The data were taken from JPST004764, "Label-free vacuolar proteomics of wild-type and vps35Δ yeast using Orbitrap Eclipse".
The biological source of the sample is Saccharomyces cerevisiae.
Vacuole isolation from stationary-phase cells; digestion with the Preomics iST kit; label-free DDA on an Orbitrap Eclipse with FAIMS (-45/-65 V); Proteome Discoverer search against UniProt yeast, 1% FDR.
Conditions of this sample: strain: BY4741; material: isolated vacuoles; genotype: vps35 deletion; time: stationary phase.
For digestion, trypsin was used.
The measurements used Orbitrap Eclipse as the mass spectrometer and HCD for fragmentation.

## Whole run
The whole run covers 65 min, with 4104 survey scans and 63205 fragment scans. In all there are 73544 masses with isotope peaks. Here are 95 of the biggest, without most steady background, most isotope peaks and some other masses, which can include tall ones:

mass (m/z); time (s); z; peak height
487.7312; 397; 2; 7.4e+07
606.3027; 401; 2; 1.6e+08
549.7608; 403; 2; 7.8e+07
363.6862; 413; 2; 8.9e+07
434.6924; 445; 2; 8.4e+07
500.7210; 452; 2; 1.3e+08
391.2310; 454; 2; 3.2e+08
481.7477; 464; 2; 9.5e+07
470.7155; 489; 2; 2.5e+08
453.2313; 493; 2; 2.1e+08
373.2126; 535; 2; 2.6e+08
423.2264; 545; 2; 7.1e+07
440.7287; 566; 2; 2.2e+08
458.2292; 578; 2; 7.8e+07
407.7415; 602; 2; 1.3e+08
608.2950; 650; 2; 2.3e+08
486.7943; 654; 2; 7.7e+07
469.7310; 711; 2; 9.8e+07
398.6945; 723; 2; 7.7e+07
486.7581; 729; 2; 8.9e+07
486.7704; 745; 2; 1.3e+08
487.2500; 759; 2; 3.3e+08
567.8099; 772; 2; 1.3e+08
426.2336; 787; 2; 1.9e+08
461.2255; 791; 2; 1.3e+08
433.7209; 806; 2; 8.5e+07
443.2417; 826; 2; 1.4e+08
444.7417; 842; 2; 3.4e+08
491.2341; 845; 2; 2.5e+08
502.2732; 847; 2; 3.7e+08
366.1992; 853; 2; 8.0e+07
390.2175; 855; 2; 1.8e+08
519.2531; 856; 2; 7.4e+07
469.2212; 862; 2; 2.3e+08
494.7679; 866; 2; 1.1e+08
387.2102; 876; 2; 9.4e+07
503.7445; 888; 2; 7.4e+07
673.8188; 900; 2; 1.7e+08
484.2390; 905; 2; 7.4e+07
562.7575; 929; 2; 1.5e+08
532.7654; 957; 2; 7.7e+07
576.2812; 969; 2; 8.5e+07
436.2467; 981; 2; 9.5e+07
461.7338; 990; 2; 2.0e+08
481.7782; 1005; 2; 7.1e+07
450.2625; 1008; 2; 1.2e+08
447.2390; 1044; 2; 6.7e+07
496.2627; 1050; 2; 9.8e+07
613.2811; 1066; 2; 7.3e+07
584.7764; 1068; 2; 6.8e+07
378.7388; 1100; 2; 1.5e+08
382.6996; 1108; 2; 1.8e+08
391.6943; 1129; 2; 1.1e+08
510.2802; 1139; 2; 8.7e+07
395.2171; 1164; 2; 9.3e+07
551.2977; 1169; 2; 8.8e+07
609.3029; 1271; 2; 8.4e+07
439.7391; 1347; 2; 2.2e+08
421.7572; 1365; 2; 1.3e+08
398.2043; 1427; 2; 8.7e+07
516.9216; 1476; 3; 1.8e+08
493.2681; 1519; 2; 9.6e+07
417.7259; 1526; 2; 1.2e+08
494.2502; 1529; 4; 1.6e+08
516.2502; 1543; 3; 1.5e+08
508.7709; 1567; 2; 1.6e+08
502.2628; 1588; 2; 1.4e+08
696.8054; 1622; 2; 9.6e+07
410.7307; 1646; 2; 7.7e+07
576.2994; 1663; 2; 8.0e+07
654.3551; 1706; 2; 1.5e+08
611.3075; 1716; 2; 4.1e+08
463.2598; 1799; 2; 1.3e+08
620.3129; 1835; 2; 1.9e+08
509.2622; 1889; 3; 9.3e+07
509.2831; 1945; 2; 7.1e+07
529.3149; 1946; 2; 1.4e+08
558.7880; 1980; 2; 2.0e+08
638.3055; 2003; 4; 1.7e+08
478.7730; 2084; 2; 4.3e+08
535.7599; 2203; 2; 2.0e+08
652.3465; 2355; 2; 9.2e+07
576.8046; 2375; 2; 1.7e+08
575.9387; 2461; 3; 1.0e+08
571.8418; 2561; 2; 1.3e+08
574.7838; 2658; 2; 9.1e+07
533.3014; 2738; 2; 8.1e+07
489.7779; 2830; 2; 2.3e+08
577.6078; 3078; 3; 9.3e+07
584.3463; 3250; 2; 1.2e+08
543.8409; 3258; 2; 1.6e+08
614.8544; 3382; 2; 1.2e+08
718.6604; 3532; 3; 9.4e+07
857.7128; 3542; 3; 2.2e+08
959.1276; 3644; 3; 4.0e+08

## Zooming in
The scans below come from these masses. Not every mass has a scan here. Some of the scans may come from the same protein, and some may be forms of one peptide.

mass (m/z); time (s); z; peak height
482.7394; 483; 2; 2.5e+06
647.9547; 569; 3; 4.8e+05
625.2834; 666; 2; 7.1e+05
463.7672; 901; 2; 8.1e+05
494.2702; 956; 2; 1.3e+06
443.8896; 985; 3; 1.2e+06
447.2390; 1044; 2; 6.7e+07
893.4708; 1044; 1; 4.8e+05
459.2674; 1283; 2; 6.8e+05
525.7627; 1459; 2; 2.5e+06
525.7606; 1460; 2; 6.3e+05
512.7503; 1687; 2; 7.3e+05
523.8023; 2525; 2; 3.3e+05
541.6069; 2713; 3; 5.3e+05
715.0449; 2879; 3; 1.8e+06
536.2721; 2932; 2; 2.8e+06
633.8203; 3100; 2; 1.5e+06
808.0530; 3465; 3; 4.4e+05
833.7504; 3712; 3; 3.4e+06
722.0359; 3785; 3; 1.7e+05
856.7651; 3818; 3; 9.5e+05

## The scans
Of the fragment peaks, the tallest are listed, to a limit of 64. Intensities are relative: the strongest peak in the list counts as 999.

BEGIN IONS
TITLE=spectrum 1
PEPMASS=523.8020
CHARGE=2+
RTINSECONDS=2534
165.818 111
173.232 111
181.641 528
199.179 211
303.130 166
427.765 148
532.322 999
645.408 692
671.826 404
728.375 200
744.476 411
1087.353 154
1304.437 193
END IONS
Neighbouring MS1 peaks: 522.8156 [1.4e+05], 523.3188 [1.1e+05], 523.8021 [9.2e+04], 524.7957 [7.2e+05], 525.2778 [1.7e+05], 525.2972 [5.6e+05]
Top hit: SSQVIPLFR, probable
Assigned peaks: 303.13 b3, 532.32 y4, 645.41 y5, 744.48 y6

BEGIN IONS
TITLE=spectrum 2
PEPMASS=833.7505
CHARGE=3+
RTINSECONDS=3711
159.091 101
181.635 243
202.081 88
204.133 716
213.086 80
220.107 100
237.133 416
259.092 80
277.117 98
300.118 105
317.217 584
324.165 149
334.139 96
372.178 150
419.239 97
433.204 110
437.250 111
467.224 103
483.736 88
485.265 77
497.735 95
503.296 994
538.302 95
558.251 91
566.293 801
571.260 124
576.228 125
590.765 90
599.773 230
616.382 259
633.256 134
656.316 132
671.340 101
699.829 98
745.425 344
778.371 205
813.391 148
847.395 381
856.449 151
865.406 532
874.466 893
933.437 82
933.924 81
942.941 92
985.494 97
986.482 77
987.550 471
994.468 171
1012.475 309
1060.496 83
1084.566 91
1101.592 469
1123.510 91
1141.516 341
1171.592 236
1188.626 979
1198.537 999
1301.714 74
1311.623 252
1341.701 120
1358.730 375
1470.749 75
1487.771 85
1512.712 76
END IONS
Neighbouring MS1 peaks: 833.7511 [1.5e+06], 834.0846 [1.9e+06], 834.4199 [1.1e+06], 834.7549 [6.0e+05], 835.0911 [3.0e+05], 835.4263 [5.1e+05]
Top hit: VHSIEPDSFEGLSNLEEIWLGK, confident
Assigned peaks: 159.09 immonium W, 202.08 internal-SN, 204.13 y2, 213.09 internal-PD, 237.13 b2, 259.09 internal-EE, 277.12 internal-FE, 300.12 internal-PDS, 317.22 y3, 324.17 b3, 334.14 internal-FEG, 372.18 internal-LEE, 419.24 b4-H2O, 433.20 b8^2+, 437.25 b4, 467.22 internal-HSIE, 497.74 b9-H2O^2+, 503.30 y4, 538.30 a5, 566.29 b5, 571.26 b10^2+, 576.23 internal-PDSFE, 590.77 b11-H2O^2+, 599.77 b11^2+, 616.38 y5, 656.32 b12^2+, 699.83 b13^2+, 745.43 y6, 778.37 b7, 813.39 b15^2+, 847.40 b8-H2O, 856.45 y7-H2O, 865.41 b8, 874.47 y7, 933.44 b17-H2O^2+, 933.92 b17-NH3^2+, 987.55 y8, 994.47 b9-H2O, 1012.48 b9, 1084.57 y9-NH3, 1101.59 y9, 1123.51 b10-H2O, 1141.52 b10, 1171.59 y10-NH3, 1188.63 y10, 1198.54 b11, 1301.71 y11, 1311.62 b12, 1341.70 y12-NH3, 1358.73 y12, 1470.75 y13-NH3, 1487.77 y13

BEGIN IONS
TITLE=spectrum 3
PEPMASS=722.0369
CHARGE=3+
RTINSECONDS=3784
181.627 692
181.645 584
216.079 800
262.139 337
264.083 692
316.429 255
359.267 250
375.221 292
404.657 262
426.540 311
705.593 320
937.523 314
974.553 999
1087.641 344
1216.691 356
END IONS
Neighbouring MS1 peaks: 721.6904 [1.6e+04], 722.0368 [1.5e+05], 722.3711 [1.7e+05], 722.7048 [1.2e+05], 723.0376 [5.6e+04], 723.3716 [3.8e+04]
Top hit: C[Carbamidomethyl]MYLMHLQLPLELFIDK, probable
Assigned peaks: 262.14 y2, 264.08 a2, 375.22 y3, 974.55 y8, 1087.64 y9

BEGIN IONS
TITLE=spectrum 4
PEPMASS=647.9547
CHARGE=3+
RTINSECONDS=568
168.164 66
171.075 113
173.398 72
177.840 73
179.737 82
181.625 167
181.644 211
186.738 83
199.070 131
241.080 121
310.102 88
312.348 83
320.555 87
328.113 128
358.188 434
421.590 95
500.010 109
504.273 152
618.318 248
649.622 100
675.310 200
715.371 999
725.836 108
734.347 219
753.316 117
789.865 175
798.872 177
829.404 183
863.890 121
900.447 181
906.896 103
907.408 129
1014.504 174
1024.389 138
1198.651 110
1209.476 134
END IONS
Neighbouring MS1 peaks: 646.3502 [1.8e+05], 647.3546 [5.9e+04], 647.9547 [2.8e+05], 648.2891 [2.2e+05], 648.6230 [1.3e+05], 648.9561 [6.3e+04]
Top hit: ESEETNTHNANPNETVR, confident
Assigned peaks: 199.07 b2-H2O, 328.11 b3-H2O, 358.19 y6^2+, 504.27 y4, 618.32 y5, 675.31 y12-NH3^2+, 715.37 y6, 725.84 y13-NH3^2+, 734.35 y13^2+, 789.87 y14-H2O^2+, 798.87 y14^2+, 829.40 y7, 900.45 y8, 906.90 y16^2+, 1014.50 y9, 1024.39 b9-H2O, 1209.48 b11-H2O

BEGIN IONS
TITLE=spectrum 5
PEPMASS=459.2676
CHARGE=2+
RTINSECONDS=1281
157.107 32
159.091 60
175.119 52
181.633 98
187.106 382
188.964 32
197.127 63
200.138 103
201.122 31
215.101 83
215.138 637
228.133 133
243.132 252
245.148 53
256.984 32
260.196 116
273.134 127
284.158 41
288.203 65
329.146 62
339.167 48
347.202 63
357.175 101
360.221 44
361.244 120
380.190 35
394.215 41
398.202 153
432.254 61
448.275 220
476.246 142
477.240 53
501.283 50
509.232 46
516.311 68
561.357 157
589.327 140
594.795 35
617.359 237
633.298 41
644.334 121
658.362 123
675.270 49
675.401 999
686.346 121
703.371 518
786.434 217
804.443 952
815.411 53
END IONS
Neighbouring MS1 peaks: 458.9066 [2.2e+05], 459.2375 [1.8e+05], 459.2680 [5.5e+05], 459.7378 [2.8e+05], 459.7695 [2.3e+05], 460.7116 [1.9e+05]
Top hit: IENLSTLK, confident
Assigned peaks: 200.14 internal-NL-CO, 201.12 internal-LS, 215.14 a2, 228.13 internal-NL, 243.13 b2, 260.20 y2, 339.17 b3-H2O, 357.18 b3, 361.24 y3, 394.22 y7-NH3^2+, 448.28 y4, 561.36 y5, 675.40 y6, 786.43 y7-H2O, 804.44 y7

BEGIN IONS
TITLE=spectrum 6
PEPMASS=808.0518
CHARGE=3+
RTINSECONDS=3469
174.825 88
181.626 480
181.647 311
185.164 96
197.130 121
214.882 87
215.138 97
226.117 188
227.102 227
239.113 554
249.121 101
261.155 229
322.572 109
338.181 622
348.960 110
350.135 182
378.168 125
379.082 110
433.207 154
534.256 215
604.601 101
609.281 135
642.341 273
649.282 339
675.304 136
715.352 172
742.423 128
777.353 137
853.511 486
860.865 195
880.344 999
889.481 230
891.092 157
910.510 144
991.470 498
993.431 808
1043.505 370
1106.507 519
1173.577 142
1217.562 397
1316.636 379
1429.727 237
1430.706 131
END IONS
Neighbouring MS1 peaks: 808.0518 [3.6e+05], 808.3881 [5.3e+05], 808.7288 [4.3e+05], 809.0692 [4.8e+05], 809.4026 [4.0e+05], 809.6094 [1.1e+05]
Top hit: GDKLEVSFDPEVILAC[Carbamidomethyl]DTGDNK, probable
Assigned peaks: 227.10 internal-PE, 261.16 y2, 350.14 internal-SFD, 433.21 y4, 534.26 y5, 609.28 b11^2+, 642.34 b6, 649.28 y6, 715.35 b13^2+, 880.34 y8, 991.47 b9, 993.43 y9, 1106.51 y10, 1217.56 b11, 1316.64 b12, 1429.73 b13

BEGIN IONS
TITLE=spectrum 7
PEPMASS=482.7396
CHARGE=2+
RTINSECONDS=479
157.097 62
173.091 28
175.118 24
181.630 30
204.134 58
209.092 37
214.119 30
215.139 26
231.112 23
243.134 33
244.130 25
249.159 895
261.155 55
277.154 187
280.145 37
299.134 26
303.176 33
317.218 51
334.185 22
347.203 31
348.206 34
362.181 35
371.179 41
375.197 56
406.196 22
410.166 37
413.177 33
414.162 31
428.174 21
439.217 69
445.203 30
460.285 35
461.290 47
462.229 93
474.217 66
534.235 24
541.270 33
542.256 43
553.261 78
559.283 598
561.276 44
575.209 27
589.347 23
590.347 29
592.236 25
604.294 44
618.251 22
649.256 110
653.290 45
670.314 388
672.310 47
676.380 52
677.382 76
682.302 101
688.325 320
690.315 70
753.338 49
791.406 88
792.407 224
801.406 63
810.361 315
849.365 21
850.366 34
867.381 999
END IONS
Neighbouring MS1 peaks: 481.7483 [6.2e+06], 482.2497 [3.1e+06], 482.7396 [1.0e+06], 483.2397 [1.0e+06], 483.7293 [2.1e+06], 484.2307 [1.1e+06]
Top hit: YIEPSNNK, confident
Assigned peaks: 215.14 internal-IE-CO, 243.13 internal-IE, 244.13 y2-NH3, 249.16 a2, 261.16 y2, 277.15 b2, 280.15 y5^2+, 299.13 internal-PSN, 375.20 y3, 406.20 b3, 413.18 internal-PSNN, 428.17 internal-EPSN, 445.20 y4-NH3, 462.23 y4, 541.27 y5-H2O, 542.26 y5-NH3, 559.28 y5, 670.31 y6-H2O, 688.33 y6, 801.41 y7
Likely also present: VGGAENYEK, charge 2, m/z 483.73; its peaks: 157.10 b2, 214.12 b3, 439.22 y3, 553.26 y4, 682.30 y5, 753.34 y6, 810.36 y7, 867.38 y8

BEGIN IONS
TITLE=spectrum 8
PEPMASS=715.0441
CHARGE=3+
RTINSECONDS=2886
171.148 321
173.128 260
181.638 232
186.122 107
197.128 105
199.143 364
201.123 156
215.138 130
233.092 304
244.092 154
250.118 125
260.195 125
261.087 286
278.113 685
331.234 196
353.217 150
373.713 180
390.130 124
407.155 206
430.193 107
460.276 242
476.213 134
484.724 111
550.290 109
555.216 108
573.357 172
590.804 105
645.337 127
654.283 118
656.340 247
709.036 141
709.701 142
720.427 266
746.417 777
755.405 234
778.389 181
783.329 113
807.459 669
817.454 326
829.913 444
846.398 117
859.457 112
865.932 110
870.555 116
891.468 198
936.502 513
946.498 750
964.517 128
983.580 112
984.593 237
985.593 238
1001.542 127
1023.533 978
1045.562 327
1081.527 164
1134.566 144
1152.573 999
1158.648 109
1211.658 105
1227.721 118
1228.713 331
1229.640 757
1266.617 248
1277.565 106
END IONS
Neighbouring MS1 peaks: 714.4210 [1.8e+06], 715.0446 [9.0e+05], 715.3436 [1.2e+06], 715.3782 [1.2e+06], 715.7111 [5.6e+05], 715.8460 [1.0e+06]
Top hit: QSNNQVEK[Carbamidomethyl]LVEAPVEFVR, possible
Assigned peaks: 373.71 y6^2+, 484.72 b8-NH3^2+, 555.22 b5-NH3, 590.80 b10-NH3^2+, 654.28 b6-NH3, 709.04 prec-H2O^3+, 746.42 y6, 783.33 b7-NH3, 817.45 y7, 946.50 y8, 964.52 y16^2+, 1045.56 y9, 1081.53 b9-NH3, 1158.65 y10

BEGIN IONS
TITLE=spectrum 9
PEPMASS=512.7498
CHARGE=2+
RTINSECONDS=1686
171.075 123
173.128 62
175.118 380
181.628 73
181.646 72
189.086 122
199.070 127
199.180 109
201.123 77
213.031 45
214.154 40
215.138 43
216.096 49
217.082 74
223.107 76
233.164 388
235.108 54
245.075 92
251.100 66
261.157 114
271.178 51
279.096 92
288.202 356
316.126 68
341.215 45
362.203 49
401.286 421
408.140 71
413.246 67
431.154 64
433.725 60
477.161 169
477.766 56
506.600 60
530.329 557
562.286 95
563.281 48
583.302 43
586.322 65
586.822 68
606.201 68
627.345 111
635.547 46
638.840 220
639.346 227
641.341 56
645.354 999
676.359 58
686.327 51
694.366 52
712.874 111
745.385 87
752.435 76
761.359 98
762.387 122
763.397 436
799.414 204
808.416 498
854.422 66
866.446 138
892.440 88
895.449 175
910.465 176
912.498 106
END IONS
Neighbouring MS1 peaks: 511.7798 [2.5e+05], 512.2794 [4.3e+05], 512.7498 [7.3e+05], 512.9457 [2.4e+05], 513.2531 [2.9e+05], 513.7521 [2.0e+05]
Top hit: ESYDEIIR, confident
Assigned peaks: 175.12 y1, 189.09 a2, 199.07 b2-H2O, 217.08 b2, 223.11 internal-SY-CO, 245.08 internal-DE, 251.10 internal-SY, 271.18 y2-NH3, 279.10 internal-YD, 288.20 y2, 401.29 y3, 408.14 internal-YDE, 477.16 b4-H2O, 530.33 y4, 606.20 b5-H2O, 627.35 y5-H2O, 645.35 y5, 808.42 y6, 895.45 y7

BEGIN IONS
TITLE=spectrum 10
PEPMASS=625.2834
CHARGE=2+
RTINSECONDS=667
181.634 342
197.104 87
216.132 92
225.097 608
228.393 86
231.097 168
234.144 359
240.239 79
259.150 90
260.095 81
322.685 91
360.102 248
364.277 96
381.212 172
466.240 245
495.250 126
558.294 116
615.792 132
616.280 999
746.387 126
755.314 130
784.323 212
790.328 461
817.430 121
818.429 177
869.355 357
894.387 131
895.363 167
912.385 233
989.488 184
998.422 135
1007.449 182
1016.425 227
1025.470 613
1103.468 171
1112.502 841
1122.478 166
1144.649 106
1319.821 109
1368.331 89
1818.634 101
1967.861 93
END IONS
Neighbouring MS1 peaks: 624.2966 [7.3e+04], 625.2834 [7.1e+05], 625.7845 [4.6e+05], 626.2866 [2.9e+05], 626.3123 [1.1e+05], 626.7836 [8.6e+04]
Top hit: HSLQC[Carbamidomethyl]ENFSK, confident
Assigned peaks: 197.10 a2, 216.13 y2-H2O, 225.10 b2, 234.14 y2, 381.21 y3, 466.24 b4, 495.25 y4, 616.28 prec-H2O^2+, 755.31 b6, 784.32 y6, 869.36 b7, 894.39 y7-H2O, 895.36 y7-NH3, 912.39 y7, 998.42 b8-H2O, 1007.45 y8-H2O, 1016.43 b8, 1025.47 y8, 1103.47 b9, 1112.50 y9

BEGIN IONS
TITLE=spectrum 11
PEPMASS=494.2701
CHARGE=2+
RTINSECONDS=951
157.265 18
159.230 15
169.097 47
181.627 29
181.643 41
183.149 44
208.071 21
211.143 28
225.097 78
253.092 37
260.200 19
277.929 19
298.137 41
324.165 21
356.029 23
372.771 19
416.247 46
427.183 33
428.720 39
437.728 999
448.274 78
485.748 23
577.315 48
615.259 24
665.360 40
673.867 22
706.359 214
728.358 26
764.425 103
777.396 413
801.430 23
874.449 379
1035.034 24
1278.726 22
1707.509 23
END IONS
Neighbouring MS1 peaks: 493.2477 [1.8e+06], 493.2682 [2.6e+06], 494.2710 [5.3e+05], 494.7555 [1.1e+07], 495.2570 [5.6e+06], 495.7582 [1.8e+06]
Top hit: IPAEETSLK, confident
Assigned peaks: 169.10 internal-PA, 183.15 a2, 211.14 b2, 298.14 internal-PAE, 427.18 internal-PAEE, 428.72 y8-H2O^2+, 437.73 y8^2+, 448.27 y4, 577.32 y5, 615.26 internal-PAEETS, 706.36 y6, 777.40 y7, 874.45 y8

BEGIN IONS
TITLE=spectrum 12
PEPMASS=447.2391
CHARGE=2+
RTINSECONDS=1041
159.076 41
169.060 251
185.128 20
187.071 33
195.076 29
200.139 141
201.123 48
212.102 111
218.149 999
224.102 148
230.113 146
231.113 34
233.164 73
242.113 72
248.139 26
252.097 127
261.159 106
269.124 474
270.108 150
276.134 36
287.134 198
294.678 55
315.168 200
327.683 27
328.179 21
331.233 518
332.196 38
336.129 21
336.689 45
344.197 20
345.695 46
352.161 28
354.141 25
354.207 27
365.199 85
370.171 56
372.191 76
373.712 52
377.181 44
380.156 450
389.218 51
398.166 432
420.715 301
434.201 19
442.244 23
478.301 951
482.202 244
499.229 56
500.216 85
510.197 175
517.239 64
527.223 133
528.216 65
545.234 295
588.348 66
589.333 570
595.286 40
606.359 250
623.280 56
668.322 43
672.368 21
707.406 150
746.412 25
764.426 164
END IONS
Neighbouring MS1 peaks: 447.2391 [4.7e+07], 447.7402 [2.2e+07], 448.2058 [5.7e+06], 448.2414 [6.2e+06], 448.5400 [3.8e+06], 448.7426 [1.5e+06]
Top hit: EGTQFLAK, confident
Assigned peaks: 159.08 a2, 169.06 b2-H2O, 185.13 internal-LA, 187.07 b2, 200.14 y2-H2O, 201.12 y2-NH3, 212.10 internal-TQ-H2O, 218.15 y2, 230.11 internal-TQ, 233.16 internal-FL-CO, 248.14 internal-QF-CO, 261.16 internal-FL, 269.12 internal-GTQ-H2O, 270.11 b3-H2O, 276.13 internal-QF, 287.13 internal-GTQ, 331.23 y3, 332.20 internal-FLA, 345.70 y6-NH3^2+, 354.21 y6^2+, 373.71 y7-H2O^2+, 377.18 internal-TQF, 389.22 internal-QFL, 398.17 b4-H2O, 434.20 internal-GTQF, 478.30 y4, 545.23 b5-H2O, 589.33 y5-NH3, 606.36 y5, 707.41 y6, 746.41 y7-H2O, 764.43 y7

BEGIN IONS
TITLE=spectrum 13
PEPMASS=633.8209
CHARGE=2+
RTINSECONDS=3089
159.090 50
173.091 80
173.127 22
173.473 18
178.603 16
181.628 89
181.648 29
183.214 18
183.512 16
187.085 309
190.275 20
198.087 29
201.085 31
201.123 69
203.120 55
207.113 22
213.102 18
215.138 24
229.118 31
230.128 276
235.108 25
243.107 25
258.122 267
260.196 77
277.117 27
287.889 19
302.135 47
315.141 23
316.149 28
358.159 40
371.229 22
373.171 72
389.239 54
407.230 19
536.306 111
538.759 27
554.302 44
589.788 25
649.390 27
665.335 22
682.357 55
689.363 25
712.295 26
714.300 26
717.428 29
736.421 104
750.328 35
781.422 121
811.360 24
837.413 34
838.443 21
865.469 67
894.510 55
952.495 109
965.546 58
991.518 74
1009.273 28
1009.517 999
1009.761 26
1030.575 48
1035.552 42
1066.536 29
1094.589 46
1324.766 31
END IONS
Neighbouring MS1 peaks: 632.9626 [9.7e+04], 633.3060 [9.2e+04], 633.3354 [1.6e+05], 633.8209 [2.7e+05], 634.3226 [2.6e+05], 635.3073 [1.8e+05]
Top hit: AWGSESIFELK, confident
Assigned peaks: 159.09 immonium W, 173.13 internal-SI-CO, 201.12 internal-SI, 230.13 a2, 258.12 b2, 260.20 y2, 277.12 internal-FE, 315.14 b3, 371.23 y3-H2O, 389.24 y3, 536.31 y4, 589.79 y10-NH3^2+, 649.39 y5, 736.42 y6, 865.47 y7, 952.50 y8, 1009.52 y9

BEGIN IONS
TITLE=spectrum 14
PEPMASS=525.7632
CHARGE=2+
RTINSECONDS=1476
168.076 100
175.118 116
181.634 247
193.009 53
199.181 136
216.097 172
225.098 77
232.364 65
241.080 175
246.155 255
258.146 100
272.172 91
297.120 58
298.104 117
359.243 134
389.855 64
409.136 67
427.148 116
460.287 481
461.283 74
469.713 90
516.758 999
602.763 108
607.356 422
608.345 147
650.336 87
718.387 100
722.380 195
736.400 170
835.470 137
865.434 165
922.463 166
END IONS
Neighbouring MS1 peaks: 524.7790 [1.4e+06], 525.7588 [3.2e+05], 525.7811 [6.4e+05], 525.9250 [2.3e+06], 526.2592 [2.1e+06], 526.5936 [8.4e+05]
Top hit: QGEEFTIAR, confident
Assigned peaks: 168.08 b2-H2O, 175.12 y1, 246.16 y2, 297.12 b3-H2O, 298.10 b3-NH3, 359.24 y3, 427.15 b4-NH3, 460.29 y4, 516.76 prec-H2O^2+, 607.36 y5, 718.39 y6-H2O, 736.40 y6, 865.43 y7, 922.46 y8

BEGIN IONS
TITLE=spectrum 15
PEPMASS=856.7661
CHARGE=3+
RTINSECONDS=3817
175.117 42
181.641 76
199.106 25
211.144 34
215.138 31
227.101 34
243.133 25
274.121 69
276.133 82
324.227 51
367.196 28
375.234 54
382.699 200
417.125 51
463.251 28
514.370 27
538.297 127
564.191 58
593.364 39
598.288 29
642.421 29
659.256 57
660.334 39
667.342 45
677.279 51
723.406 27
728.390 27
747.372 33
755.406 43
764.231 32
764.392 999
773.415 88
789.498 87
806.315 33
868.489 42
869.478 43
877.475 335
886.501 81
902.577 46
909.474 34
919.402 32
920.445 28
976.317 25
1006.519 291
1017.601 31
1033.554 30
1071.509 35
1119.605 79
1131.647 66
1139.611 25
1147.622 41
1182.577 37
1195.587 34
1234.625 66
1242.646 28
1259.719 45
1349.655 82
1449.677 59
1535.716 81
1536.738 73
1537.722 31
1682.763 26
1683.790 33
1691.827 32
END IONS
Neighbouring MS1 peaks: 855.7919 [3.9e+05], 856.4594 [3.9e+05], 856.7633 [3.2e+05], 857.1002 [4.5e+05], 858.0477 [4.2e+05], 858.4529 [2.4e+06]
Top hit: FQSSPLLLFGEDDLELPEYSLR, confident
Assigned peaks: 175.12 y1, 199.11 internal-PE-CO, 211.14 internal-PL, 215.14 internal-LE-CO, 227.10 internal-PE, 243.13 internal-LE, 276.13 b2, 324.23 internal-PLL, 375.23 y3, 382.70 y6^2+, 417.13 internal-GEDD, 538.30 y4, 660.33 b6, 667.34 y5, 747.37 y6-NH3, 755.41 b7-H2O, 764.39 y6, 773.42 b7, 868.49 b8-H2O, 869.48 b8-NH3, 877.48 y7, 886.50 b8, 1006.52 y8, 1119.61 y9, 1234.63 y10, 1349.66 y11, 1449.68 b13, 1535.72 y13, 1691.83 b15
Likely also present: IC[Carbamidomethyl]LELVHSNELQNDLFQLLLR, charge 3, m/z 856.46; its peaks: 274.12 b2, 514.37 y4, 789.50 y6, 902.58 y7, 1017.60 y8, 1131.65 y9

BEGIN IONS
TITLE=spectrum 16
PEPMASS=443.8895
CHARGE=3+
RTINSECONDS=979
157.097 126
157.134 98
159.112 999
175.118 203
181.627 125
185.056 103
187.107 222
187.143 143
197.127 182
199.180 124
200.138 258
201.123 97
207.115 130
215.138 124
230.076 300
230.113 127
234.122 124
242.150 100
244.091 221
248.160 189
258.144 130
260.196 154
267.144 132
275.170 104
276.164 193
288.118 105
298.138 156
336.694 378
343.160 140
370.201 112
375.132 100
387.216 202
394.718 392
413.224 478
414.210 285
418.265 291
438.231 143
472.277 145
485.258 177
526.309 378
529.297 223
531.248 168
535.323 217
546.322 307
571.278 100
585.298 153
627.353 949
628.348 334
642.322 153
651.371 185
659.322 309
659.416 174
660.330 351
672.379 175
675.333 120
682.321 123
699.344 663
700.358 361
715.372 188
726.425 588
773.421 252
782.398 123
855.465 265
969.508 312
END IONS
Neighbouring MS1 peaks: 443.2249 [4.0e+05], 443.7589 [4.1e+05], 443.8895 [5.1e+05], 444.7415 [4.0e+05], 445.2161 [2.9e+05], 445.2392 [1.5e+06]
Top hit: AGTMNEVTLHTR, confident
Assigned peaks: 175.12 y1, 207.12 y3^2+, 230.11 b3, 276.16 y2, 343.16 internal-NEV, 375.13 internal-MNE, 413.22 y3, 485.26 y8^2+, 526.31 y4, 627.35 y5, 726.43 y6, 855.47 y7, 969.51 y8

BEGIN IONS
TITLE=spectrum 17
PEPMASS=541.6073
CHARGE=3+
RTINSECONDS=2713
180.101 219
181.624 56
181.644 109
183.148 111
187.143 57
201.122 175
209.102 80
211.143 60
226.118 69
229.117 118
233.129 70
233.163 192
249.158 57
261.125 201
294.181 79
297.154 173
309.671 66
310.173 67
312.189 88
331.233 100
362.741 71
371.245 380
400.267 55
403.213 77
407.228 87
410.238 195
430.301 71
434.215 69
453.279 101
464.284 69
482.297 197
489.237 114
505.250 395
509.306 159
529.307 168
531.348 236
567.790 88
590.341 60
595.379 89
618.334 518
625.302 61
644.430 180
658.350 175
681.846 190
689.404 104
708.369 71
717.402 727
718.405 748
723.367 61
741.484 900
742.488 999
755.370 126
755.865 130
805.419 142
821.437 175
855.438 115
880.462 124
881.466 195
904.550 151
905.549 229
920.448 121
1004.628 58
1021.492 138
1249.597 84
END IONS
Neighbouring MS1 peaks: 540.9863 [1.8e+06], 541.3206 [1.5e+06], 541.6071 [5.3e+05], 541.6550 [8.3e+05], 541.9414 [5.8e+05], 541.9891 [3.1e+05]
Top hit: IM[Oxidation]IDLTDFEERPK, confident
Assigned peaks: 233.13 a2, 261.13 b2, 400.27 y3, 403.21 y6^2+, 489.24 b4, 529.31 y4, 567.79 y9^2+, 625.30 y10^2+, 658.35 y5, 681.85 y11^2+, 723.37 y12-CH4SO^2+, 755.37 y12^2+, 755.87 y12^2+ M+1, 805.42 y6, 920.45 y7, 1021.49 y8, 1249.60 y10
Likely also present: AHPQALVYPLTVAIK, charge 3, m/z 540.99; its peaks: 209.10 b2, 331.23 y3, 430.30 y4, 434.22 b4, 505.25 b5, 531.35 y5, 618.33 b6, 644.43 y6, 717.40 b7, 741.48 y7, 880.46 b8, 904.55 y8

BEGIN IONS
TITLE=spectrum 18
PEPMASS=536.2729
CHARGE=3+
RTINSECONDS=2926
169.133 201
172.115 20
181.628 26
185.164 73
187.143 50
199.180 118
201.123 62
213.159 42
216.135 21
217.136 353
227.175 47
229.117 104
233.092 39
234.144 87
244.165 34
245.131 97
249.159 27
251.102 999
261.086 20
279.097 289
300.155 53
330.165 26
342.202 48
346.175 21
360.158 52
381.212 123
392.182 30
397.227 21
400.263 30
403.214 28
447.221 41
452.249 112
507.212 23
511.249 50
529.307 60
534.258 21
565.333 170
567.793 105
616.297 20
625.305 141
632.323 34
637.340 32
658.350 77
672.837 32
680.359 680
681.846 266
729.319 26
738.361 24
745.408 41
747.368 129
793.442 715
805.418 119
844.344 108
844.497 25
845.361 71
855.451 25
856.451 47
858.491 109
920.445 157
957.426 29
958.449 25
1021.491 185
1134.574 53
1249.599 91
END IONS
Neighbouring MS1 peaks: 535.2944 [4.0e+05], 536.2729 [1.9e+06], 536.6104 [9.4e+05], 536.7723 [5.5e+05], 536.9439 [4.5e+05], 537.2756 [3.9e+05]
Relative to scan 17, this peptide measures about 16.00 Da lighter. Recurring here: that scan's y6, y6^2+, y7, y8, y9^2+, y10, y10^2+ and y11^2+. Shifted by that mass, divided by the ion's charge: scan 17's y12^2+ to 747.37.
Top hit: IMIDLTDFEERPK, confident
Assigned peaks: 217.14 a2, 244.17 y2, 245.13 b2, 330.17 internal-DLT, 342.20 internal-IDL, 360.16 internal-MID, 400.26 y3, 403.21 y6^2+, 511.25 y8^2+, 529.31 y4, 567.79 y9^2+, 616.30 y10-H2O^2+, 625.31 y10^2+, 658.35 y5, 672.84 y11-H2O^2+, 681.85 y11^2+, 738.36 y12-H2O^2+, 747.37 y12^2+, 805.42 y6, 920.45 y7, 1021.49 y8, 1134.57 y9, 1249.60 y10
Likely also present: DYIDLAFSK, charge 2, m/z 536.27; its peaks: 234.14 y2, 279.10 b2, 381.21 y3, 392.18 b3, 452.25 y4, 565.33 y5, 680.36 y6, 793.44 y7

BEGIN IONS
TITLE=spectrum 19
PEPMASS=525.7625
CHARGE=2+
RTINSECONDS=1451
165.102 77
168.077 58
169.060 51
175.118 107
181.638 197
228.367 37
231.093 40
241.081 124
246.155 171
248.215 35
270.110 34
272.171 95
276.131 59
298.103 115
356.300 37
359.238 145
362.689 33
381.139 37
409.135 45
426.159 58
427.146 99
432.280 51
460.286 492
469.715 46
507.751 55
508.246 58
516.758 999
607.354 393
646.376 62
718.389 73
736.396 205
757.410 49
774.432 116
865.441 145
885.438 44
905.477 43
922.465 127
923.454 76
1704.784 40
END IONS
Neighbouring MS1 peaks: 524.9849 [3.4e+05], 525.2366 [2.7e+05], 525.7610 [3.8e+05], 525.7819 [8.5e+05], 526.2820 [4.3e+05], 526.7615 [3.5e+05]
The same precursor as scan 14 and at about the same time. Shared peaks include scan 14's y1, y2, y3, y4, y5, y6, y7 and y8.
Top hit: QGEEFTIAR, confident
Assigned peaks: 168.08 b2-H2O, 169.06 b2-NH3, 175.12 y1, 246.16 y2, 298.10 b3-NH3, 359.24 y3, 426.16 b4-H2O, 427.15 b4-NH3, 460.29 y4, 516.76 prec-H2O^2+, 607.35 y5, 718.39 y6-H2O, 736.40 y6, 865.44 y7, 922.47 y8

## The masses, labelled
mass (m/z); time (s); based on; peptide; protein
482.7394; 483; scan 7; YIEPSNNK; PBN1
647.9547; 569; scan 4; ESEETNTHNANPNETVR; VPS3
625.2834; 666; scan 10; HSLQC[Carbamidomethyl]ENFSK; VPS3
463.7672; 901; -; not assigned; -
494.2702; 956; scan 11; IPAEETSLK; VPS3
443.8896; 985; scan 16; AGTMNEVTLHTR; PBN1
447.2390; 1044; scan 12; EGTQFLAK; SSS1
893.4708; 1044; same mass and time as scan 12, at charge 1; EGTQFLAK; SSS1
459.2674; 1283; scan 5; IENLSTLK; SDS22
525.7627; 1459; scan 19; QGEEFTIAR; PBN1
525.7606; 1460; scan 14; QGEEFTIAR; PBN1
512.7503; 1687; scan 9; ESYDEIIR; VPS3
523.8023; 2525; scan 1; SSQVIPLFR; VPS3
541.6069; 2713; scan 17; IM[Oxidation]IDLTDFEERPK; PBN1
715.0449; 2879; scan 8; QSNNQVEK[Carbamidomethyl]LVEAPVEFVR (only a guess); SSS1, if the peptide is right
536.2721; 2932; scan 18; IMIDLTDFEERPK; PBN1
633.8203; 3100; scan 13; AWGSESIFELK; PBN1
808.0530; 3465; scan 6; GDKLEVSFDPEVILAC[Carbamidomethyl]DTGDNK; PBN1
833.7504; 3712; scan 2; VHSIEPDSFEGLSNLEEIWLGK; SDS22
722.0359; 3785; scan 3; C[Carbamidomethyl]MYLMHLQLPLELFIDK; PBN1
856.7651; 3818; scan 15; FQSSPLLLFGEDDLELPEYSLR; PBN1

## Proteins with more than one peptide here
- Scans 1, 4, 9, 10 and 11: 5 peptides of Vacuolar protein sorting-associated protein 3 (VPS3, P23643). These scans cover residues 48-64, 303-311, 647-654, 756-764 and 831-840 of its 1011 residues.
- Scans 2 and 5: 2 peptides of Protein phosphatase 1 regulatory subunit SDS22 (SDS22, P36047). These scans cover residues 150-157 and 169-190 of its 338 residues.
- Scans 3, 6, 7, 13, 14, 15, 16, 17, 18 and 19: 8 peptides of Protein PBN1 (PBN1, P25580). These scans cover residues 149-157, 232-283 and 286-338 of its 416 residues.